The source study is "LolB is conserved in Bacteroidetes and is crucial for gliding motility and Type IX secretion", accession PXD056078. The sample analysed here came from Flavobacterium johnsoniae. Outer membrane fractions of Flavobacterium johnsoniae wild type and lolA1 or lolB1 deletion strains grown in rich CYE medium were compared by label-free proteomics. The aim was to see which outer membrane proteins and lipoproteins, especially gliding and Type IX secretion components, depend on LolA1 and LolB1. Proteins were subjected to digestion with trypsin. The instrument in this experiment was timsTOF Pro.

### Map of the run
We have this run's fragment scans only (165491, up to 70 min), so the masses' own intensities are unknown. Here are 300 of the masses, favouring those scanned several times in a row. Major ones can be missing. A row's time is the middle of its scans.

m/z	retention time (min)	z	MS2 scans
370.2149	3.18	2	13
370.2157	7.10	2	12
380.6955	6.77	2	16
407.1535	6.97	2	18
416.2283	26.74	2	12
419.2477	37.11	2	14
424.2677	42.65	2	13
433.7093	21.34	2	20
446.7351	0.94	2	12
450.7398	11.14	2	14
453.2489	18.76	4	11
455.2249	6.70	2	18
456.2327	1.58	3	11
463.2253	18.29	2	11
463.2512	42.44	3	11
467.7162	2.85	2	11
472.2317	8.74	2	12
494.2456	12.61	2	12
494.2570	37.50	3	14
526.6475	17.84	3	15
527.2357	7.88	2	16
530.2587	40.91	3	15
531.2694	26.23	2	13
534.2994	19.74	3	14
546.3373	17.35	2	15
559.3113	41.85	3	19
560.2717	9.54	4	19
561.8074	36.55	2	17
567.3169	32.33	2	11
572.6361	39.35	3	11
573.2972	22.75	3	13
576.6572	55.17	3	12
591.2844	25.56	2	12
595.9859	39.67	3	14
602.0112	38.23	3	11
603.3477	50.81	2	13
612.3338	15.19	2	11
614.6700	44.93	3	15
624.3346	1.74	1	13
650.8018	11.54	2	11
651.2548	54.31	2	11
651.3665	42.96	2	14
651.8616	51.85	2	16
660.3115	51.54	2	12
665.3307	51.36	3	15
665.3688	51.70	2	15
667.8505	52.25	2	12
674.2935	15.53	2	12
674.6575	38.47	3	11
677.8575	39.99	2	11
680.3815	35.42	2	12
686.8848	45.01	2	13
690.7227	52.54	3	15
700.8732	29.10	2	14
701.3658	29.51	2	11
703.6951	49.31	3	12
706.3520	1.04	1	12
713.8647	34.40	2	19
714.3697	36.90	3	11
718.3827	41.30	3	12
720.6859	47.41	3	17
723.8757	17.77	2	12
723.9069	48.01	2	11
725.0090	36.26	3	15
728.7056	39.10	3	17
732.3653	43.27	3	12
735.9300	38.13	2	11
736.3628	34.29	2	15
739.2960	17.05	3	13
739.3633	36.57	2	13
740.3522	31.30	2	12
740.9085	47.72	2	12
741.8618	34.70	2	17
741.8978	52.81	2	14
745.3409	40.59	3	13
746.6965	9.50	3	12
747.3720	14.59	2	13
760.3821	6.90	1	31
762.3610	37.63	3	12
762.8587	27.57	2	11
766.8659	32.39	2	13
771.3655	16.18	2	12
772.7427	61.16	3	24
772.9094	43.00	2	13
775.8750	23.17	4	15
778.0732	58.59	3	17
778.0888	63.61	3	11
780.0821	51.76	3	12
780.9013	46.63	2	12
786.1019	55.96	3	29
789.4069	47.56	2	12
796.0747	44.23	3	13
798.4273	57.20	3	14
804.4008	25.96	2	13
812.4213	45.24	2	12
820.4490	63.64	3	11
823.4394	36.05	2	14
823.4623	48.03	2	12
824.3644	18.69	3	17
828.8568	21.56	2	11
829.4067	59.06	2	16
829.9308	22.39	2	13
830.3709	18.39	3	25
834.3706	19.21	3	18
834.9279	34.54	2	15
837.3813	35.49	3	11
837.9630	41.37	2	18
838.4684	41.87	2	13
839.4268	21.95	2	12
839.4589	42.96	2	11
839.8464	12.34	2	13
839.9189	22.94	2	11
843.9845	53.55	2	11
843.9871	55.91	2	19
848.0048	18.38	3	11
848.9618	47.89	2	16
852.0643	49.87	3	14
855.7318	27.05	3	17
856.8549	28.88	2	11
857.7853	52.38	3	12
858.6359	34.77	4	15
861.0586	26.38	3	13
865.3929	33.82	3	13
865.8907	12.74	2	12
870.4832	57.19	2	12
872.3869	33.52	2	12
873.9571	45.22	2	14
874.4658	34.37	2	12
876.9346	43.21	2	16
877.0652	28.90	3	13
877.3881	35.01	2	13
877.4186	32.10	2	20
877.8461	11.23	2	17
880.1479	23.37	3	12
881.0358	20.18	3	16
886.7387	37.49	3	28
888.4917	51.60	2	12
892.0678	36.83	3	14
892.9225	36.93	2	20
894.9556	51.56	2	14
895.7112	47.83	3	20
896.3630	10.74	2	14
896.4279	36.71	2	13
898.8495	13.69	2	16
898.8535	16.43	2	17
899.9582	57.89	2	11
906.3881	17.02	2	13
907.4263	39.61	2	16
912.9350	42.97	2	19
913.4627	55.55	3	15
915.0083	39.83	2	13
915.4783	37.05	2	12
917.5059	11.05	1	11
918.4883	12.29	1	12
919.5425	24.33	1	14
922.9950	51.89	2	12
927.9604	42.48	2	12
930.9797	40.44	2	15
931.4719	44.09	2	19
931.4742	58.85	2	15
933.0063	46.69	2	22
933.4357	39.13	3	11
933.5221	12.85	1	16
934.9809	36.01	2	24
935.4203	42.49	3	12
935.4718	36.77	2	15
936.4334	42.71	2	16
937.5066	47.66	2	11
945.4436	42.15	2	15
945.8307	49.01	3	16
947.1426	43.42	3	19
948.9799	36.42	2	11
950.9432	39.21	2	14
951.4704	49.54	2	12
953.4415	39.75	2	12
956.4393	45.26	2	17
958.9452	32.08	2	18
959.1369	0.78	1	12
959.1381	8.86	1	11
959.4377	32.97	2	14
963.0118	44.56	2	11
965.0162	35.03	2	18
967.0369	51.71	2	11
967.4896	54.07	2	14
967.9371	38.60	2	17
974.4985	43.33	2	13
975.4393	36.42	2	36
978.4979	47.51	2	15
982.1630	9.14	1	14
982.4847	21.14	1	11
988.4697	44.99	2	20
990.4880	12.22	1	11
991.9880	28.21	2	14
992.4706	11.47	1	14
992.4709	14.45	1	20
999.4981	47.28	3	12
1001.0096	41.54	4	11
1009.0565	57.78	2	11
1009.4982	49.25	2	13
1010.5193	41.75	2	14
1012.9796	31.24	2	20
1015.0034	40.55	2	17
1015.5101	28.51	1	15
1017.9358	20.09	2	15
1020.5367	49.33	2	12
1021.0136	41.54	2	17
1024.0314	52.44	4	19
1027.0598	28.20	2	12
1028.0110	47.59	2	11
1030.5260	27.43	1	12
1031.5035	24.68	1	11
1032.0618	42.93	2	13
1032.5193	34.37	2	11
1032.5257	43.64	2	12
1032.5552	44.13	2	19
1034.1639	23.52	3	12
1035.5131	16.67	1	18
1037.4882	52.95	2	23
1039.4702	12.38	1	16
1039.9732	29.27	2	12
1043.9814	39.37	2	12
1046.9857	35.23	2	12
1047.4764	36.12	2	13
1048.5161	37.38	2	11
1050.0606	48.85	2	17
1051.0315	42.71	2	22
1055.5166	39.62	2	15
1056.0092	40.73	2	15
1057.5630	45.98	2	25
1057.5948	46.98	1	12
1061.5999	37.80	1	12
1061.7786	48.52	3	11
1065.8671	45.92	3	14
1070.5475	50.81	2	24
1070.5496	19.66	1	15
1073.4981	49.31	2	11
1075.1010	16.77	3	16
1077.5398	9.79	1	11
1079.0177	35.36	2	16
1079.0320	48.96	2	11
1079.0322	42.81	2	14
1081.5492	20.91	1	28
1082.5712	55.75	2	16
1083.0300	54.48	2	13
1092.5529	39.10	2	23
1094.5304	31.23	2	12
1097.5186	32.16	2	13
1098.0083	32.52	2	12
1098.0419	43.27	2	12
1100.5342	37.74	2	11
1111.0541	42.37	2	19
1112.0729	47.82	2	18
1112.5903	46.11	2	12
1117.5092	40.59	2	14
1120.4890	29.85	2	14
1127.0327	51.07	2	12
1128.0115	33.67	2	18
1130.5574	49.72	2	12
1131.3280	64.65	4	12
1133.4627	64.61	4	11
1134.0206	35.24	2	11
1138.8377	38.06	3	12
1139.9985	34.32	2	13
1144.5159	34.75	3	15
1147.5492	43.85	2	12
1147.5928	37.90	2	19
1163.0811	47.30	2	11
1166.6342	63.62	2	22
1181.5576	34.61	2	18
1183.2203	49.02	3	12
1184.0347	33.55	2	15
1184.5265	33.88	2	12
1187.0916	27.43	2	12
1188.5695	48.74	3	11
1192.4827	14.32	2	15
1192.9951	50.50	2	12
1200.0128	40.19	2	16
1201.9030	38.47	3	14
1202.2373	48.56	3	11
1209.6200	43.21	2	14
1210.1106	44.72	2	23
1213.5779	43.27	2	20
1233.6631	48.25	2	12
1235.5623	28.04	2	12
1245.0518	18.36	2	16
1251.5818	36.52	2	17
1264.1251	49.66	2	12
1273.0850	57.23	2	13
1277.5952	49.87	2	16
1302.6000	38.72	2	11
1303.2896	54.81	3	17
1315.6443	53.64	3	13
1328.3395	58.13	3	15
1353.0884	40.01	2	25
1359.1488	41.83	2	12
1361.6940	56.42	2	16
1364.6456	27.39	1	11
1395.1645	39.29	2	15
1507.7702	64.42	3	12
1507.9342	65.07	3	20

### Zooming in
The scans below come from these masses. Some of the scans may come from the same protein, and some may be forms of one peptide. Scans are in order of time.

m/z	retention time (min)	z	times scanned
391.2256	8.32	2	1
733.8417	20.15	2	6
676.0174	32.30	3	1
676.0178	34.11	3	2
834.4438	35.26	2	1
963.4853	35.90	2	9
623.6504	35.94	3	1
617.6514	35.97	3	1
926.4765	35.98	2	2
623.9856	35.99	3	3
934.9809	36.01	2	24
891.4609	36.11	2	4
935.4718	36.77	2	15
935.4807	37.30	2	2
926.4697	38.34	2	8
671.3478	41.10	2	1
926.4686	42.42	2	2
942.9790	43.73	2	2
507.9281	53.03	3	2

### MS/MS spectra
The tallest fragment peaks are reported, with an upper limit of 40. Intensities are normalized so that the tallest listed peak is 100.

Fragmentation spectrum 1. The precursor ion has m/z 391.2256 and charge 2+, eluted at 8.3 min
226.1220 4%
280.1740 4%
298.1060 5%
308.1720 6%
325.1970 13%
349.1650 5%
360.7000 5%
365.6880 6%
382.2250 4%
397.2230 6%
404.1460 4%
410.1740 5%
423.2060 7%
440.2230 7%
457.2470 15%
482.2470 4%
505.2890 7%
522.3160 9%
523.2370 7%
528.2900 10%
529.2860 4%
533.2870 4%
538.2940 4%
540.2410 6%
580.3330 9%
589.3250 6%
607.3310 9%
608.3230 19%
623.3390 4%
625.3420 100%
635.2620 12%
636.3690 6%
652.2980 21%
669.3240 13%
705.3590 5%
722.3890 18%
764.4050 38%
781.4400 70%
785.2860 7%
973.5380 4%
Ranking:
1. RPAPQGR, fairly high, 95%
Source protein: Large ribosomal subunit protein uL22 (rplV, A5FMZ5)
Labelled peaks:
457.2470 → y4
528.2900 → y5
625.3420 → y6
325.1970 → b3
607.3310 → b6
440.2230 → y4-NH3
608.3230 → y6-NH3
308.1720 → b3-NH3
533.2870 → b5-NH3
589.3250 → b6-H2O
382.2250 → prec-H2O²⁺
781.4400 → prec

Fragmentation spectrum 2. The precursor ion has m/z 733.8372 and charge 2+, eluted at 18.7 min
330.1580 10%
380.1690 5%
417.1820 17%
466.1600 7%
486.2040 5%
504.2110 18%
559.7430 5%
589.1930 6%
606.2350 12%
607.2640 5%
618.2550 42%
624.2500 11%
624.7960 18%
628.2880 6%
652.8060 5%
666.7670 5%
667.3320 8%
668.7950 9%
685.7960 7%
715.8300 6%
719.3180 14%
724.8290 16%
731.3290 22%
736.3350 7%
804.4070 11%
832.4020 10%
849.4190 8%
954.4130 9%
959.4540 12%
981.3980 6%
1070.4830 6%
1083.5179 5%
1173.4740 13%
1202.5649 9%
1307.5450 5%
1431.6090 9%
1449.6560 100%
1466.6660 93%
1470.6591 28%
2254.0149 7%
Ranking: no peptide assigned

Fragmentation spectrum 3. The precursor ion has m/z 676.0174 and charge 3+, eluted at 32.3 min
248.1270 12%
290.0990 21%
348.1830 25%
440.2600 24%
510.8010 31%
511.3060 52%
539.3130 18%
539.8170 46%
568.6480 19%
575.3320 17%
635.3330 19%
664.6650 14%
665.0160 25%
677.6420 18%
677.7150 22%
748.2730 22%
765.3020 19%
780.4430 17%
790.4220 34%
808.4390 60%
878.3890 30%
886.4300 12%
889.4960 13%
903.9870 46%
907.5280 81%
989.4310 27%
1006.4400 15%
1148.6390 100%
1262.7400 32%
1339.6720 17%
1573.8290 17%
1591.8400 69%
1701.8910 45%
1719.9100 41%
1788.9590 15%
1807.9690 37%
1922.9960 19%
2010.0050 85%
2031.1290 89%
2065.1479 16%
Ranking:
1. RSNHVTIVLGAINN[+0.9840]TQSNS, low, 45%
2. RSNHVTIVLGAIN[+0.9840]NTQSNS, very low, 30%
3. RSNHVTIVLGAINNTQ[+0.9840]SNS, very low, 20%
Source protein: Large ribosomal subunit protein uL22 (rplV, A5FMZ5)
Labelled peaks, assuming the first:
765.3020 → y7
878.3890 → y8
1006.4400 → y10
248.1270 → b4²⁺
348.1830 → b6²⁺
808.4390 → b7
907.5280 → b8
510.8010 → b9²⁺
539.3130 → b10²⁺
1148.6390 → b11
1591.8400 → b15
1719.9100 → b16
903.9870 → b17²⁺
290.0990 → y3-NH3
748.2730 → y7-NH3
989.4310 → y10-NH3
790.4220 → b7-H2O
889.4960 → b8-H2O
1573.8290 → b15-H2O
1701.8910 → b16-H2O
1788.9590 → b17-H2O
780.4430 → a7

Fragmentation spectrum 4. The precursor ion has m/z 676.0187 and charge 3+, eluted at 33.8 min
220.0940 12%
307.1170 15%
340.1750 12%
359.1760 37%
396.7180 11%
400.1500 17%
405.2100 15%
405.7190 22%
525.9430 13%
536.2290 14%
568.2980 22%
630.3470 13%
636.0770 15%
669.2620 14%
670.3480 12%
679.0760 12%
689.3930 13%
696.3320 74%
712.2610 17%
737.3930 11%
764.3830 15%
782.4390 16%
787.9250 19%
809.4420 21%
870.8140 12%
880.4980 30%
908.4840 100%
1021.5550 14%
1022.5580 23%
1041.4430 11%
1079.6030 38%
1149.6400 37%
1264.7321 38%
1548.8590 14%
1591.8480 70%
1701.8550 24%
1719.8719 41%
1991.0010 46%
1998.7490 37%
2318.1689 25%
Ranking:
1. RSN[+0.9840]HVTIVLGAINNTQSNS, low, 55%
Source protein: Large ribosomal subunit protein uL22 (rplV, A5FMZ5), if the peptide is right
Labelled peaks:
220.0940 → y2
536.2290 → y5
696.3320 → b6
809.4420 → b7
405.2100 → b7²⁺
908.4840 → b8
1149.6400 → b11
1591.8480 → b15
737.3930 → b14-NH3²⁺
787.9250 → b15-NH3²⁺
880.4980 → a8
670.3480 → prec-NH3³⁺

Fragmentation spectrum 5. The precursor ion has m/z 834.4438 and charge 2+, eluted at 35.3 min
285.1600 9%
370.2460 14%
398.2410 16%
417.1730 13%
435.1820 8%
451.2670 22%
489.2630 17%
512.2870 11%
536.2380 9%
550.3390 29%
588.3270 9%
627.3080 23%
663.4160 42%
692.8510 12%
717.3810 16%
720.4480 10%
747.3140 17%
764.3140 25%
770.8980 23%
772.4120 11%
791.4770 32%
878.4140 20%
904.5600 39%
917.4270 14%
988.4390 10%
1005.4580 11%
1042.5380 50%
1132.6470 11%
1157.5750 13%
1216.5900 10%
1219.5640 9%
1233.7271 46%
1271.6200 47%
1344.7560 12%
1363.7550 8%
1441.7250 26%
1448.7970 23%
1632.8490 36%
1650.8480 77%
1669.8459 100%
Ranking:
1. HVTIVLGAINNTQSNS, high, 99%
Source protein: Large ribosomal subunit protein uL22 (rplV, A5FMZ5)
Labelled peaks:
435.1820 → y4
536.2380 → y5
764.3140 → y7
1005.4580 → y10
451.2670 → b4
550.3390 → b5
663.4160 → b6
720.4480 → b7
791.4770 → b8
904.5600 → b9
1132.6470 → b11
1448.7970 → b14
417.1730 → y4-H2O
988.4390 → y10-NH3

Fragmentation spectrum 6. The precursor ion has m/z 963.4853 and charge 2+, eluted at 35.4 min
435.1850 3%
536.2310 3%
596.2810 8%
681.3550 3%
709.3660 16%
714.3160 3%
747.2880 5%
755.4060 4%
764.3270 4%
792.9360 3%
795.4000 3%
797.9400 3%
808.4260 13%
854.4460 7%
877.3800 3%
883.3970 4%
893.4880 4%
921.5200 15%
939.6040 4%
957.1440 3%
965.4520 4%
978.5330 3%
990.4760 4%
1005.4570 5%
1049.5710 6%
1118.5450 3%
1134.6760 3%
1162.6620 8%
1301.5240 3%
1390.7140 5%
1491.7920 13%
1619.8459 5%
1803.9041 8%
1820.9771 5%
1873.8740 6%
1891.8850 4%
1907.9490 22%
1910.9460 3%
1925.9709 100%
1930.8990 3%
Compared with scan 5, the neutral mass is about 258.08 Da heavier. The peaks in common include scan 5's y4, y5, y7 and y10. Shifted by that mass: that scan's b4 to 709.3660 (b6 here), b5 to 808.4260 (b7 here), b6 to 921.5200 (b8 here), b7 to 978.5330 (b9 here), b8 to 1049.5710 (b10 here).
Ranking:
1. SNH[+57.0215]VTIVLGAINNTQSNS, low, 55%
2. [+57.0215]-SNHVTIVLGAINNTQSNS, very low, 15%
Source protein: Large ribosomal subunit protein uL22 (rplV, A5FMZ5), if the peptide is right
Labelled peaks, assuming the first:
435.1850 → y4
536.2310 → y5
764.3270 → y7
1005.4570 → y10
1118.5450 → y11
596.2810 → b5
709.3660 → b6
808.4260 → b7
921.5200 → b8
978.5330 → b9
1049.5710 → b10
1162.6620 → b11
1491.7920 → b14
1619.8459 → b15
747.2880 → y7-NH3
854.4460 → y16-NH3²⁺
1803.9041 → b17-NH3
1925.9709 → prec

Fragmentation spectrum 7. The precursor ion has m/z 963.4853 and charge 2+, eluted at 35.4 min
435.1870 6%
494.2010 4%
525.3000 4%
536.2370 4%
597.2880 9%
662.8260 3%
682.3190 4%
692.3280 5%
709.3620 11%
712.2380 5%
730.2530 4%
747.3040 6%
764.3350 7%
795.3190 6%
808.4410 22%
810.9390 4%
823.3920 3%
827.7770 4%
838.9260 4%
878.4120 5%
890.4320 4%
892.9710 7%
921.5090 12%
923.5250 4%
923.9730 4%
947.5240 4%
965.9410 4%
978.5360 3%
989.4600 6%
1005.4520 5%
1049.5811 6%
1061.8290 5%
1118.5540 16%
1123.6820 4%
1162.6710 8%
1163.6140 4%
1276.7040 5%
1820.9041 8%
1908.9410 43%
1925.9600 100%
Against scan 5, the neutral mass is about 258.08 Da heavier. Recurring here: scan 5's y4, y5 and y10. Moved by the same mass: scan 5's b4 to 709.3620 (b6 here), b5 to 808.4410 (b7 here), b6 to 921.5090 (b8 here), b7 to 978.5360 (b9 here), b8 to 1049.5811 (b10 here).
Ranking:
1. SNH[+57.0215]VTIVLGAINNTQSNS, medium, 70%
Source protein: Large ribosomal subunit protein uL22 (rplV, A5FMZ5), if the peptide is right
Labelled peaks:
435.1870 → y4
536.2370 → y5
764.3350 → y7
1005.4520 → y10
1118.5540 → y11
709.3620 → b6
808.4410 → b7
921.5090 → b8
978.5360 → b9
1049.5811 → b10
525.3000 → b10²⁺
1162.6710 → b11
1276.7040 → b12
1820.9041 → b17
747.3040 → y7-NH3
692.3280 → b6-NH3

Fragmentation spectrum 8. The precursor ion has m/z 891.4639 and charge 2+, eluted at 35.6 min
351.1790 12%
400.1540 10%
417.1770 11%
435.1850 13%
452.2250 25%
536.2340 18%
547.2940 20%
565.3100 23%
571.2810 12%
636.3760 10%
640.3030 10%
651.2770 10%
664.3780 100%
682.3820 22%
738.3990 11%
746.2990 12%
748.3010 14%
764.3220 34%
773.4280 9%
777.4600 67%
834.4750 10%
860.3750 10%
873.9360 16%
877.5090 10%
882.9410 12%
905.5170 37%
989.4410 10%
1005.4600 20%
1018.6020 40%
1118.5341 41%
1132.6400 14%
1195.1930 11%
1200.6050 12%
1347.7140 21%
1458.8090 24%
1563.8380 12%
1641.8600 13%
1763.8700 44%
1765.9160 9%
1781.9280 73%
Relative to scan 5, this peptide measures about 114.04 Da heavier. Recurring here: that scan's y4, y5, y7 and y10. Shifted by that mass: scan 5's b4 to 565.3100 (b5 here), b5 to 664.3780 (b6 here), b6 to 777.4600 (b7 here), b7 to 834.4750 (b8 here), b8 to 905.5170 (b9 here).
Ranking:
1. NHVTIVLGAINNTQSNS, high, 99%
Source protein: Large ribosomal subunit protein uL22 (rplV, A5FMZ5)
Labelled peaks:
435.1850 → y4
536.2340 → y5
764.3220 → y7
1005.4600 → y10
1118.5341 → y11
351.1790 → b3
452.2250 → b4
565.3100 → b5
664.3780 → b6
777.4600 → b7
834.4750 → b8
905.5170 → b9
1018.6020 → b10
1132.6400 → b11
1347.7140 → b13
738.3990 → b14²⁺
417.1770 → y4-H2O
746.2990 → y7-H2O
860.3750 → y8-NH3
1200.6050 → y12-NH3
547.2940 → b5-H2O
882.9410 → prec-NH3²⁺

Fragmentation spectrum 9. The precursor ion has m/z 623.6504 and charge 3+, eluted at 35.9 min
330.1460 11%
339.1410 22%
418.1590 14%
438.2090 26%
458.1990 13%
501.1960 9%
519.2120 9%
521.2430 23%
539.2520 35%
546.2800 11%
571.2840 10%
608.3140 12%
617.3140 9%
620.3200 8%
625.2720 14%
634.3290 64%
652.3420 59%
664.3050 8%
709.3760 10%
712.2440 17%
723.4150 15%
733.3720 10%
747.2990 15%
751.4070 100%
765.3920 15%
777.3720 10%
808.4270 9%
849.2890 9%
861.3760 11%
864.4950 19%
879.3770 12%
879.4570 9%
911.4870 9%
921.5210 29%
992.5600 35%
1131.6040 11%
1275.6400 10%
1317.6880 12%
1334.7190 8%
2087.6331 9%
Relative to scan 8, this peptide measures about 87.02 Da heavier. Moved by the same mass: that scan's b4 to 539.2520 (b5 here), b5 to 652.3420 (b6 here), b6 to 751.4070 (b7 here), b7 to 864.4950 (b8 here).
Ranking:
1. SNHVTIVLGAINNTQSNS, fairly high, 90%
Source protein: Large ribosomal subunit protein uL22 (rplV, A5FMZ5)
Labelled peaks:
339.1410 → b3
438.2090 → b4
539.2520 → b5
652.3420 → b6
751.4070 → b7
864.4950 → b8
921.5210 → b9
992.5600 → b10
418.1590 → y4-NH3
519.2120 → y5-NH3
747.2990 → y7-NH3
521.2430 → b5-H2O
634.3290 → b6-H2O
709.3760 → b14-NH3²⁺
723.4150 → a7
458.1990 → int NNTQ

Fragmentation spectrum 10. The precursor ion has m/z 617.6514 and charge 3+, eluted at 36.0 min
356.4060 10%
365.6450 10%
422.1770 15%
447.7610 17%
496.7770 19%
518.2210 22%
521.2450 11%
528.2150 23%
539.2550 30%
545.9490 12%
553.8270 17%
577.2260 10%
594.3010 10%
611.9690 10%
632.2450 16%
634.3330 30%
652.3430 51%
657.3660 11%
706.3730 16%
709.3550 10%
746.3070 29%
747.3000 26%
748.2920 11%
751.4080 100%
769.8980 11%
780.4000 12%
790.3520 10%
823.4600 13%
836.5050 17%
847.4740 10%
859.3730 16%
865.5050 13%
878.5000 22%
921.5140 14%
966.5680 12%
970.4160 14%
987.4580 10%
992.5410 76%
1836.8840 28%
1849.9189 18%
Ranking:
1. SNHVTIVLGAINNT[-18.0106]QSNS, very low, 15%
2. SNHVTIVLGAINNTQS[-18.0106]NS, very low, 10%
3. SNHVTIVLGAINNTQSNS[-18.0106], very low, 10%
Source protein: Large ribosomal subunit protein uL22 (rplV, A5FMZ5), if the peptide is right
Labelled peaks, assuming the first:
518.2210 → y5
746.3070 → y7
987.4580 → y10
539.2550 → b5
652.3430 → b6
751.4080 → b7
921.5140 → b9
992.5410 → b10
496.7770 → b10²⁺
970.4160 → y10-NH3
521.2450 → b5-H2O
634.3330 → b6-H2O
847.4740 → b8-NH3
611.9690 → prec-NH3³⁺

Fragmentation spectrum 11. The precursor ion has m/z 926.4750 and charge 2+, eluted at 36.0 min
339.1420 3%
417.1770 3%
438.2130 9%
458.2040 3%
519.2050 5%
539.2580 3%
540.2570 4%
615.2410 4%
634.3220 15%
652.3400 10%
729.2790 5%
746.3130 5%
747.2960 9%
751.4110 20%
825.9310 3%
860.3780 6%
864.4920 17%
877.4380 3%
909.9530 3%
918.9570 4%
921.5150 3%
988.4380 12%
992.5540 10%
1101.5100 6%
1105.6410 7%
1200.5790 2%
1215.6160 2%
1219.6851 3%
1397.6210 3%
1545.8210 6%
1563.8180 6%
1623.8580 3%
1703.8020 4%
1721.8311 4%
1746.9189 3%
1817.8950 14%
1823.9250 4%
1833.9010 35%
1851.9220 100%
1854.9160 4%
Ranking:
1. SNHVTIVLGAINNTQ[-17.0265]SNS, very low, 15%
2. SNHVTIVLGAINN[-17.0265]TQSNS, very low, 15%
3. SNHVTIVLGAINNTQSN[-17.0265]S, very low, 10%
Source protein: Large ribosomal subunit protein uL22 (rplV, A5FMZ5), if the peptide is right
Labelled peaks, assuming the first:
519.2050 → y5
747.2960 → y7
860.3780 → y8
988.4380 → y10
1101.5100 → y11
1200.5790 → y12
825.9310 → y16²⁺
339.1420 → b3
438.2130 → b4
539.2580 → b5
652.3400 → b6
751.4110 → b7
864.4920 → b8
921.5150 → b9
992.5540 → b10
1105.6410 → b11
1219.6851 → b12
1545.8210 → b15
615.2410 → y6-H2O
729.2790 → y7-H2O
634.3220 → b6-H2O
1851.9220 → prec

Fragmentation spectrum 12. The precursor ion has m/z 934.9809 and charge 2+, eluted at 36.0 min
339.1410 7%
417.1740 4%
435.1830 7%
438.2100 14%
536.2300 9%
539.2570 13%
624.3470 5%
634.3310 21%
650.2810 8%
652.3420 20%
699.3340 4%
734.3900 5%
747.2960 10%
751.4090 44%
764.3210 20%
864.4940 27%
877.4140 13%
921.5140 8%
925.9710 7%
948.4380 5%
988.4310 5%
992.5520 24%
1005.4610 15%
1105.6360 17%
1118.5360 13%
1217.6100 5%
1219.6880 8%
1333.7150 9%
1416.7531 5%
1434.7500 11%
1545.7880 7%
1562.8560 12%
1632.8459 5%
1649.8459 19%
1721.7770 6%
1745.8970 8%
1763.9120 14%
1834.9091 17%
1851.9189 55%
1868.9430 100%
The same neutral mass as scan 9, in a different charge state and at about the same time. The peaks in common include that scan's b3, b4, b5, b6, b7, b8, b9 and b10.
Ranking:
1. SNHVTIVLGAINNTQSNS, high, 99%
Source protein: Large ribosomal subunit protein uL22 (rplV, A5FMZ5)
Labelled peaks:
435.1830 → y4
536.2300 → y5
650.2810 → y6
764.3210 → y7
948.4380 → y9
1005.4610 → y10
1118.5360 → y11
1217.6100 → y12
339.1410 → b3
438.2100 → b4
539.2570 → b5
652.3420 → b6
751.4090 → b7
864.4940 → b8
921.5140 → b9
992.5520 → b10
1105.6360 → b11
1219.6880 → b12
1333.7150 → b13
1649.8459 → b16
1763.9120 → b17
417.1740 → y4-H2O
747.2960 → y7-NH3
988.4310 → y10-NH3
634.3310 → b6-H2O
734.3900 → b7-NH3
1416.7531 → b14-H2O
1545.7880 → b15-NH3
1632.8459 → b16-NH3
1745.8970 → b17-H2O
624.3470 → a6
925.9710 → prec-H2O²⁺
1868.9430 → prec

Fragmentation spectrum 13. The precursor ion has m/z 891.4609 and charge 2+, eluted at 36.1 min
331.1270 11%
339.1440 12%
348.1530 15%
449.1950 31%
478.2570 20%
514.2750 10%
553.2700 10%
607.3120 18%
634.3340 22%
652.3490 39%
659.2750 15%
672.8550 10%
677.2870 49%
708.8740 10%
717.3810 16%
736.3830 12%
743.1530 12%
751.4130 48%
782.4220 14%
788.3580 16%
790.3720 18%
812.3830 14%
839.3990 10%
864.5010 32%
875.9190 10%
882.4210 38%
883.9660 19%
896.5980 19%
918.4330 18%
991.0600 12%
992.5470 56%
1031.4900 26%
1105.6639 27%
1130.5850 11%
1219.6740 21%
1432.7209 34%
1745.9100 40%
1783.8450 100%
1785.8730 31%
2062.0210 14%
Against scan 9, this peptide measures about 87.02 Da lighter. The peaks in common include scan 9's b3, b6, b7, b8 and b10.
Ranking:
1. SNHVTIVLGAINNTQSN, high, 99%
Source protein: Large ribosomal subunit protein uL22 (rplV, A5FMZ5)
Labelled peaks:
348.1530 → y3
449.1950 → y4
677.2870 → y6
790.3720 → y7
918.4330 → y9
1130.5850 → y11
339.1440 → b3
652.3490 → b6
751.4130 → b7
864.5010 → b8
992.5470 → b10
1219.6740 → b12
331.1270 → y3-NH3
659.2750 → y6-H2O
782.4220 → y15-NH3²⁺
634.3340 → b6-H2O
708.8740 → b14-H2O²⁺

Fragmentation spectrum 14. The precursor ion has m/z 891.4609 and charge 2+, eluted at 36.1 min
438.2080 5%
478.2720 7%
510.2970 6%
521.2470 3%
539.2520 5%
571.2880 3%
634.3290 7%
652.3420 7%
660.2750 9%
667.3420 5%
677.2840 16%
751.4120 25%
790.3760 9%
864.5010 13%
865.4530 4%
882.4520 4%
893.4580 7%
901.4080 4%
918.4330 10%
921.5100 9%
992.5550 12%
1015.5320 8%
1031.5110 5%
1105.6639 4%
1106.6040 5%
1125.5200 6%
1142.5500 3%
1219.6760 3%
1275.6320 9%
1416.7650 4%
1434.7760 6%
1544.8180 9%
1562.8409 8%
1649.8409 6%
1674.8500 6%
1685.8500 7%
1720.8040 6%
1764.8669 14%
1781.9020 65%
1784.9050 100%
The same precursor as scan 13 and at about the same time. Recurring here: that scan's b6, b7, b8, b10, b12, y6, y7 and y9.
Ranking:
1. SNHVTIVLGAINNTQSN, high, 99%
Source protein: Large ribosomal subunit protein uL22 (rplV, A5FMZ5)
Labelled peaks:
677.2840 → y6
790.3760 → y7
918.4330 → y9
1031.5110 → y10
438.2080 → b4
539.2520 → b5
652.3420 → b6
751.4120 → b7
864.5010 → b8
921.5100 → b9
992.5550 → b10
1219.6760 → b12
1434.7760 → b14
1562.8409 → b15
1649.8409 → b16
901.4080 → y9-NH3
521.2470 → b5-H2O
634.3290 → b6-H2O
1416.7650 → b14-H2O
1544.8180 → b15-H2O
882.4520 → prec-H2O²⁺

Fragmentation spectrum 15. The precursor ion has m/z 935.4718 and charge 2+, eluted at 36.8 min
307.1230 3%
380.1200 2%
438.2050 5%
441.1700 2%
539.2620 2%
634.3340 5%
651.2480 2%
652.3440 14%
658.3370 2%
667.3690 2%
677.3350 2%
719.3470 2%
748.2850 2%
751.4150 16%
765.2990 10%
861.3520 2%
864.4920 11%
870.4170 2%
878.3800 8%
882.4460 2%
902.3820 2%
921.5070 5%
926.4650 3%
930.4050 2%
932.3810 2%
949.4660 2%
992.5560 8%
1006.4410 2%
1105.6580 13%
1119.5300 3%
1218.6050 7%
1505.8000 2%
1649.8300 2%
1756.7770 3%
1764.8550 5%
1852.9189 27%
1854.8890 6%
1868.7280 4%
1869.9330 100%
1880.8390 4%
Ranking:
1. SNHVTIVLGAINNTQ[+0.9840]SNS, low, 45%
2. SNHVTIVLGAINNTQSN[+0.9840]S, very low, 25%
3. SNHVTIVLGAINN[+0.9840]TQSNS, very low, 20%
Source protein: Large ribosomal subunit protein uL22 (rplV, A5FMZ5)
Labelled peaks, assuming the first:
307.1230 → y3
651.2480 → y6
765.2990 → y7
878.3800 → y8
1006.4410 → y10
1119.5300 → y11
1218.6050 → y12
438.2050 → b4
539.2620 → b5
652.3440 → b6
751.4150 → b7
864.4920 → b8
921.5070 → b9
992.5560 → b10
1105.6580 → b11
667.3690 → b13²⁺
1764.8550 → b17
748.2850 → y7-NH3
861.3520 → y8-NH3
932.3810 → y9-NH3
634.3340 → b6-H2O
926.4650 → prec-H2O²⁺
1869.9330 → prec

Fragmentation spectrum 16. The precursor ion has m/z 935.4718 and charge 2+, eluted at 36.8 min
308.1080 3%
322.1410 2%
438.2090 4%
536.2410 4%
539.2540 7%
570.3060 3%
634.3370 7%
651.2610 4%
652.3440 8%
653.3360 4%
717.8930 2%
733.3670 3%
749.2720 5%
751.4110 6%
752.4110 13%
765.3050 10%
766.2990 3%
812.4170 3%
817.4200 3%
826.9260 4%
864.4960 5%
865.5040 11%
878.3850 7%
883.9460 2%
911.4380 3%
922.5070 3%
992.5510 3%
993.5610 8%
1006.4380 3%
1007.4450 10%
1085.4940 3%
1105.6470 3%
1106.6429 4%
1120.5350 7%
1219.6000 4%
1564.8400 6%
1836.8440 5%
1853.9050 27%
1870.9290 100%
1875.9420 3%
Against scan 12, the neutral mass is about 0.98 Da heavier. The peaks in common include scan 12's b4, b5, b6, b7, b8, b10 and b11. Moved by the same mass: scan 12's y6 to 651.2610, y7 to 765.3050, y10 to 1006.4380.
Ranking:
1. SNHVTIVLGAINNTQSN[+0.9840]S, fairly high, 85%
2. SNHVTIVLGAINNTQ[+0.9840]SNS, very low, 10%
Source protein: Large ribosomal subunit protein uL22 (rplV, A5FMZ5)
Labelled peaks, assuming the first:
308.1080 → y3
651.2610 → y6
765.3050 → y7
878.3850 → y8
1006.4380 → y10
438.2090 → b4
539.2540 → b5
652.3440 → b6
751.4110 → b7
864.4960 → b8
992.5510 → b10
1105.6470 → b11
717.8930 → b14²⁺
634.3370 → b6-H2O

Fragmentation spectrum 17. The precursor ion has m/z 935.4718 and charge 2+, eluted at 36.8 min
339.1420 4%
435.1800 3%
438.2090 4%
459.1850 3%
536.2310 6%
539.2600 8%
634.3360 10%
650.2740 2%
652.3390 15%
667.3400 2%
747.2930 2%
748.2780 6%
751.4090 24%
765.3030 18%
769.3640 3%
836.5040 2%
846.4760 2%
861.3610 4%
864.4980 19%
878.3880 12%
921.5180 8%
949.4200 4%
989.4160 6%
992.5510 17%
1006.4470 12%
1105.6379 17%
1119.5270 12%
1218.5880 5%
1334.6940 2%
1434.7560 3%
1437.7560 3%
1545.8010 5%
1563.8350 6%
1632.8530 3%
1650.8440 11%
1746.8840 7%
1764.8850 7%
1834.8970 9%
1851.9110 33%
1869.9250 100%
The same precursor as scan 16 and at about the same time. A modification may sit on another residue here, which would move the fragments between the two sites. The peaks in common include that scan's b6, b7, b8, b10, b11, y7, y8 and y10.
Ranking:
1. SNHVTIVLGAIN[+0.9840]NTQSNS, medium, 75%
2. SNHVTIVLGAINN[+0.9840]TQSNS, very low, 25%
Source protein: Large ribosomal subunit protein uL22 (rplV, A5FMZ5)
Labelled peaks, assuming the first:
435.1800 → y4
536.2310 → y5
650.2740 → y6
765.3030 → y7
878.3880 → y8
949.4200 → y9
1006.4470 → y10
1119.5270 → y11
1218.5880 → y12
339.1420 → b3
438.2090 → b4
539.2600 → b5
652.3390 → b6
751.4090 → b7
864.4980 → b8
921.5180 → b9
992.5510 → b10
1105.6379 → b11
1334.6940 → b13
1563.8350 → b15
1650.8440 → b16
1764.8850 → b17
747.2930 → y7-H2O
748.2780 → y7-NH3
861.3610 → y8-NH3
989.4160 → y10-NH3
634.3360 → b6-H2O
846.4760 → b8-H2O
1545.8010 → b15-H2O
1632.8530 → b16-H2O
1746.8840 → b17-H2O
836.5040 → a8
1869.9250 → prec
459.1850 → int N[+0.9840]NTQ

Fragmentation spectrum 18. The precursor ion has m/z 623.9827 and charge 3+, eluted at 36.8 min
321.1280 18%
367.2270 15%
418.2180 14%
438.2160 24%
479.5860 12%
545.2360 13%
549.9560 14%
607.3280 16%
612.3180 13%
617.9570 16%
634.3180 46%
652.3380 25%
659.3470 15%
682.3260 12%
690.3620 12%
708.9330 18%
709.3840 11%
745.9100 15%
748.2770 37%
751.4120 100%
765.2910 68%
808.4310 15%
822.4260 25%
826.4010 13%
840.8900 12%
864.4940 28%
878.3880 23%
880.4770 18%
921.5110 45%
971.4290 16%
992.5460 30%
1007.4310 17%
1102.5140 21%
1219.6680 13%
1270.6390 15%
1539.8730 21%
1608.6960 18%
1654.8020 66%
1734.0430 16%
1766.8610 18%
Ranking:
1. SNHVTIVLGAINNTQSN[+0.9840]S, very low, 35%
2. SNHVTIVLGAINN[+0.9840]TQSNS, very low, 25%
3. SNHVTIVLGAINNTQ[+0.9840]SNS, very low, 20%
4. SNHVTIVLGAIN[+0.9840]NTQSNS, very low, 5%
Source protein: Large ribosomal subunit protein uL22 (rplV, A5FMZ5)
Labelled peaks, assuming the first:
765.2910 → y7
878.3880 → y8
438.2160 → b4
652.3380 → b6
751.4120 → b7
864.4940 → b8
921.5110 → b9
992.5460 → b10
1219.6680 → b12
748.2770 → y7-NH3
1102.5140 → y11-NH3
321.1280 → b3-H2O
709.3840 → b14-NH3²⁺

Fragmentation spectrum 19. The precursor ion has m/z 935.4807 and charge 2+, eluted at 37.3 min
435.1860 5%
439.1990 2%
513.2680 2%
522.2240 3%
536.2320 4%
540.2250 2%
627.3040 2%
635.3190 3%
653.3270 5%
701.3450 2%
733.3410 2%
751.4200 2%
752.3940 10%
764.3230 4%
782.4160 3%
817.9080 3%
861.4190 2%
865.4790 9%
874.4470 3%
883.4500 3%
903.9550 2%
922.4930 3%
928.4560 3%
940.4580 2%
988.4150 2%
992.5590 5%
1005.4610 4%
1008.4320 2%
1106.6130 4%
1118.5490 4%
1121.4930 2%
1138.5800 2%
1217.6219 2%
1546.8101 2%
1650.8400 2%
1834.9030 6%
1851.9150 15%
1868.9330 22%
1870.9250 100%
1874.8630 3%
Relative to scan 12, the neutral mass is about 1.00 Da heavier. Shared peaks include scan 12's y4, y5, y7, y10, y11 and y12. Shifted by that mass: scan 12's b4 to 439.1990, b6 to 653.3270, b7 to 752.3940, b8 to 865.4790, b9 to 922.4930.
Ranking:
1. SN[+0.9840]HVTIVLGAINNTQSNS, fairly high, 85%
Source protein: Large ribosomal subunit protein uL22 (rplV, A5FMZ5)
Labelled peaks:
435.1860 → y4
536.2320 → y5
764.3230 → y7
1005.4610 → y10
1118.5490 → y11
1217.6219 → y12
439.1990 → b4
653.3270 → b6
752.3940 → b7
865.4790 → b8
922.4930 → b9
1106.6130 → b11
782.4160 → b15²⁺
1650.8400 → b16
988.4150 → y10-NH3
883.4500 → y17-NH3²⁺
522.2240 → b5-H2O
635.3190 → b6-H2O
1546.8101 → b15-NH3
874.4470 → b17-NH3²⁺

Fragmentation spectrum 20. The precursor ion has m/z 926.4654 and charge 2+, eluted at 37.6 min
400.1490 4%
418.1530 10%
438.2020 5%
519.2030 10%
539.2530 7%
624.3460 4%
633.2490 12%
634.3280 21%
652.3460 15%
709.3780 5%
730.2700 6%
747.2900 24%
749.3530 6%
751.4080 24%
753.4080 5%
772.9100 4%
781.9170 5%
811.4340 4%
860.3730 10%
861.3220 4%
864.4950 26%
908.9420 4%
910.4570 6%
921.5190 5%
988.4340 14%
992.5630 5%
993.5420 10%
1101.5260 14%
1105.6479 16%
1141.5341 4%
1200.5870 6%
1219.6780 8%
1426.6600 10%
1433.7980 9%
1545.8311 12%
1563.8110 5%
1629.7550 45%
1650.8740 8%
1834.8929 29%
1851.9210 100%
Compared with scan 9, the neutral mass is about 17.01 Da lighter. The peaks in common include scan 9's b4, b5, b6, b7, b8, b9 and b10.
Ranking:
1. SNHVTIVLGAINNTQSN[-17.0265]S, medium, 65%
Source protein: Large ribosomal subunit protein uL22 (rplV, A5FMZ5), if the peptide is right
Labelled peaks:
418.1530 → y4
519.2030 → y5
633.2490 → y6
747.2900 → y7
860.3730 → y8
988.4340 → y10
1101.5260 → y11
1200.5870 → y12
1650.8740 → y16
438.2020 → b4
539.2530 → b5
652.3460 → b6
751.4080 → b7
864.4950 → b8
921.5190 → b9
992.5630 → b10
1105.6479 → b11
1219.6780 → b12
781.9170 → b15²⁺
400.1490 → y4-H2O
730.2700 → y7-NH3
634.3280 → b6-H2O
709.3780 → b14-NH3²⁺
1545.8311 → b15-NH3
772.9100 → b15-H2O²⁺
624.3460 → a6
1851.9210 → prec

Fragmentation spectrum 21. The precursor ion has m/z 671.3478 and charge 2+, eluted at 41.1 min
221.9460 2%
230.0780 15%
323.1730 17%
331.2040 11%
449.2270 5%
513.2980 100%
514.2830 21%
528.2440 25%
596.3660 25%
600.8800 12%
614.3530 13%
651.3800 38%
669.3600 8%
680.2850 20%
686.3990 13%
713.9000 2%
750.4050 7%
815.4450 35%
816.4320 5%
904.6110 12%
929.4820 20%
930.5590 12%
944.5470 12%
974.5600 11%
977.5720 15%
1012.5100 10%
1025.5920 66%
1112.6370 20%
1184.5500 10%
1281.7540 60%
Ranking:
1. NDSPLELIESPK, fairly high, 90%
Source protein: Tyrosine recombinase XerC (xerC, A0A1M5KJY9)
Labelled peaks:
331.2040 → y3
686.3990 → y6
815.4450 → y7
1025.5920 → y9
513.2980 → y9²⁺
1112.6370 → y10
230.0780 → b2

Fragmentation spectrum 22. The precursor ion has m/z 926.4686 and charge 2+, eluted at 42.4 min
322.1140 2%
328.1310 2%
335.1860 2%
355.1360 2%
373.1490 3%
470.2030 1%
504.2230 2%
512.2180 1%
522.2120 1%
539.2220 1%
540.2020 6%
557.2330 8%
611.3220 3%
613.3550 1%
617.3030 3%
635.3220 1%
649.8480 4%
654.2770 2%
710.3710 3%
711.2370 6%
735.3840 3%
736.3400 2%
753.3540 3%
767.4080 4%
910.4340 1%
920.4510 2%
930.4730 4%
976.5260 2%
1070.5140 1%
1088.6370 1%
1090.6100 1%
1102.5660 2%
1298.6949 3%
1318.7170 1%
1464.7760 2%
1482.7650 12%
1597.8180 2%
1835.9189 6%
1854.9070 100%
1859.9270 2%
Ranking:
1. SN[-17.0265]HVTIVLGAINNTQSNS, low, 40%
Source protein: Large ribosomal subunit protein uL22 (rplV, A5FMZ5), if the peptide is right
Labelled peaks:
322.1140 → b3
635.3220 → b6
504.2230 → b5-H2O
617.3030 → b6-H2O
1298.6949 → b13-H2O
649.8480 → b13-H2O²⁺

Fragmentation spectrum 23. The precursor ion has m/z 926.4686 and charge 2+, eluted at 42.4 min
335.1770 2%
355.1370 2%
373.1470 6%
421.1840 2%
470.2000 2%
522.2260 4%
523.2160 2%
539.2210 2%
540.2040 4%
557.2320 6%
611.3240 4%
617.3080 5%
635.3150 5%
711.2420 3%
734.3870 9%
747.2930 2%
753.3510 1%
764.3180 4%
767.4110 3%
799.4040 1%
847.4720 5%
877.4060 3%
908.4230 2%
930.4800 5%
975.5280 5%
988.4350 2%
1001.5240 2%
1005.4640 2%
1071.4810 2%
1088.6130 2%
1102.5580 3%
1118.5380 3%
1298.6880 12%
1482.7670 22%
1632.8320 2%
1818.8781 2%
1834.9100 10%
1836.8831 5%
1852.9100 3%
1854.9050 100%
Ranking:
1. SN[-17.0265]HVTIVLGAINNTQSNS, very low, 35%
Source protein: Large ribosomal subunit protein uL22 (rplV, A5FMZ5), if the peptide is right
Labelled peaks:
764.3180 → y7
877.4060 → y8
1005.4640 → y10
1118.5380 → y11
421.1840 → b4
522.2260 → b5
635.3150 → b6
734.3870 → b7
847.4720 → b8
975.5280 → b10
1088.6130 → b11
1632.8320 → b16
747.2930 → y7-NH3
988.4350 → y10-NH3
617.3080 → b6-H2O
1298.6880 → b13-H2O

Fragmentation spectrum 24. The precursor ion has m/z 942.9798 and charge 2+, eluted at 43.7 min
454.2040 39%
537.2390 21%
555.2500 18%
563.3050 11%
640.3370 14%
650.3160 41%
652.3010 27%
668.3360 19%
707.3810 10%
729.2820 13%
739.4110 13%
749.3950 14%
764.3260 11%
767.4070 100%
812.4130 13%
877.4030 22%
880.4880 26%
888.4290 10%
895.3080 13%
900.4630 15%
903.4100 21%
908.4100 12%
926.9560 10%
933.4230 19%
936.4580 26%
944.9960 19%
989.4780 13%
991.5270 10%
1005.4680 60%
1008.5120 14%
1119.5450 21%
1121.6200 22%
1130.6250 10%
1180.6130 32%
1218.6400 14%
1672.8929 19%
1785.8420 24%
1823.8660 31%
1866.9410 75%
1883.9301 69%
Ranking:
1. SNH[+15.9949]VTIVLGAINNTQSNS, very low, 35%
Source protein: Large ribosomal subunit protein uL22 (rplV, A5FMZ5), if the peptide is right
Labelled peaks:
764.3260 → y7
877.4030 → y8
1005.4680 → y10
454.2040 → b4
555.2500 → b5
668.3360 → b6
767.4070 → b7
880.4880 → b8
1121.6200 → b11
537.2390 → b5-H2O
650.3160 → b6-H2O
749.3950 → b7-H2O
991.5270 → b10-NH3
1218.6400 → b12-NH3
640.3370 → a6
739.4110 → a7

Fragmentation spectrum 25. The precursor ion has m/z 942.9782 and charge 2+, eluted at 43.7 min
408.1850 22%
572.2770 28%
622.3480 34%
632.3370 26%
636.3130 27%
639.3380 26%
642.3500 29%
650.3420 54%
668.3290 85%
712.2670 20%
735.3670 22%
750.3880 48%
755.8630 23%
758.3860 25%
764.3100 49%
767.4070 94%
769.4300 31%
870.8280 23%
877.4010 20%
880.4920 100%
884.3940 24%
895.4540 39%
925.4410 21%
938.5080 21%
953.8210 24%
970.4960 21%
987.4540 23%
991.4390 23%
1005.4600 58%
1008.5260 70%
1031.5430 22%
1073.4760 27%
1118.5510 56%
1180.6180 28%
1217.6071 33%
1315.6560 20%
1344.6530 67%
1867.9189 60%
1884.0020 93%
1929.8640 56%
Ranking:
1. SNH[+15.9949]VTIVLGAINNTQSNS, very low, 35%
Source protein: Large ribosomal subunit protein uL22 (rplV, A5FMZ5), if the peptide is right
Labelled peaks:
764.3100 → y7
877.4010 → y8
1005.4600 → y10
1118.5510 → y11
1217.6071 → y12
668.3290 → b6
767.4070 → b7
880.4920 → b8
987.4540 → y10-H2O
750.3880 → b7-NH3

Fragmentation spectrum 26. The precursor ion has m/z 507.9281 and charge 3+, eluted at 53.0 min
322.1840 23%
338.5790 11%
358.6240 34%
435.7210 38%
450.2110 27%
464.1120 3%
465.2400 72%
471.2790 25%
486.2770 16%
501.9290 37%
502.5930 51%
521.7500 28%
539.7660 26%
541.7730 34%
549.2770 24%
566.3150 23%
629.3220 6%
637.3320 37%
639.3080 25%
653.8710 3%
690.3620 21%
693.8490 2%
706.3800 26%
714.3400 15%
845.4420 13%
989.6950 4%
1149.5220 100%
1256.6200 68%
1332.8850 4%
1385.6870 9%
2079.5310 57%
Ranking:
1. AAAKKC[+57.0215]DAM[+15.9949]EGLIK, low, 60%
Source protein: Uncharacterized protein (BKM63_17085, A0A1J7BPE5), if the peptide is right
Labelled peaks:
706.3800 → y6
690.3620 → y12²⁺
1149.5220 → b11
501.9290 → prec-H2O³⁺

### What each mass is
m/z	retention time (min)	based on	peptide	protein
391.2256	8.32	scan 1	RPAPQGR	rplV
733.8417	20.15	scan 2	not assigned	-
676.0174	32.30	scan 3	RSNHVTIVLGAINN[+0.9840]TQSNS (site uncertain)	rplV
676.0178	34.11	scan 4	RSN[+0.9840]HVTIVLGAINNTQSNS (uncertain)	rplV, if the peptide is right
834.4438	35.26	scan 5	HVTIVLGAINNTQSNS	rplV
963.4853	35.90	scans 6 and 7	SNH[+57.0215]VTIVLGAINNTQSNS (uncertain)	rplV, if the peptide is right
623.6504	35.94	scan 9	SNHVTIVLGAINNTQSNS	rplV
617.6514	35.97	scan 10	SNHVTIVLGAINNT[-18.0106]QSNS (only a guess)	rplV, if the peptide is right
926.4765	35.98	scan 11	SNHVTIVLGAINNTQ[-17.0265]SNS (only a guess)	rplV, if the peptide is right
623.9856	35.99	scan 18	SNHVTIVLGAINNTQSN[+0.9840]S (site uncertain)	rplV
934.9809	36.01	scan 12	SNHVTIVLGAINNTQSNS	rplV
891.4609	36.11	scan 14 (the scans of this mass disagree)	SNHVTIVLGAINNTQSN	rplV
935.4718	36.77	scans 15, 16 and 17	SNHVTIVLGAINNTQSN[+0.9840]S (site uncertain)	rplV
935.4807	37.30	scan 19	SN[+0.9840]HVTIVLGAINNTQSNS	rplV
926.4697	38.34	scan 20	SNHVTIVLGAINNTQSN[-17.0265]S (uncertain)	rplV, if the peptide is right
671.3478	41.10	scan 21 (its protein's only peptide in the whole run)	NDSPLELIESPK	xerC (rests on one peptide)
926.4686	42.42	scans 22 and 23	SN[-17.0265]HVTIVLGAINNTQSNS (only a guess)	rplV, if the peptide is right
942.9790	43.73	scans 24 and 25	SNH[+15.9949]VTIVLGAINNTQSNS (only a guess)	rplV, if the peptide is right
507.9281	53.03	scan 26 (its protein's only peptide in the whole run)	AAAKKC[+57.0215]DAM[+15.9949]EGLIK (uncertain)	Uncharacterized protein (A0A1J7BPE5), if the peptide is right (rests on one peptide)

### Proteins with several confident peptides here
- Scans 1, 3, 5, 8, 9, 12, 13, 14, 15, 16, 17, 18 and 19: 6 peptides of Large ribosomal subunit protein uL22 (rplV, A5FMZ5). These scans cover residues 106-112 and 119-137 of its 137 residues. Scans 4, 6, 7, 10, 11, 20, 22, 23, 24 and 25 may belong here too.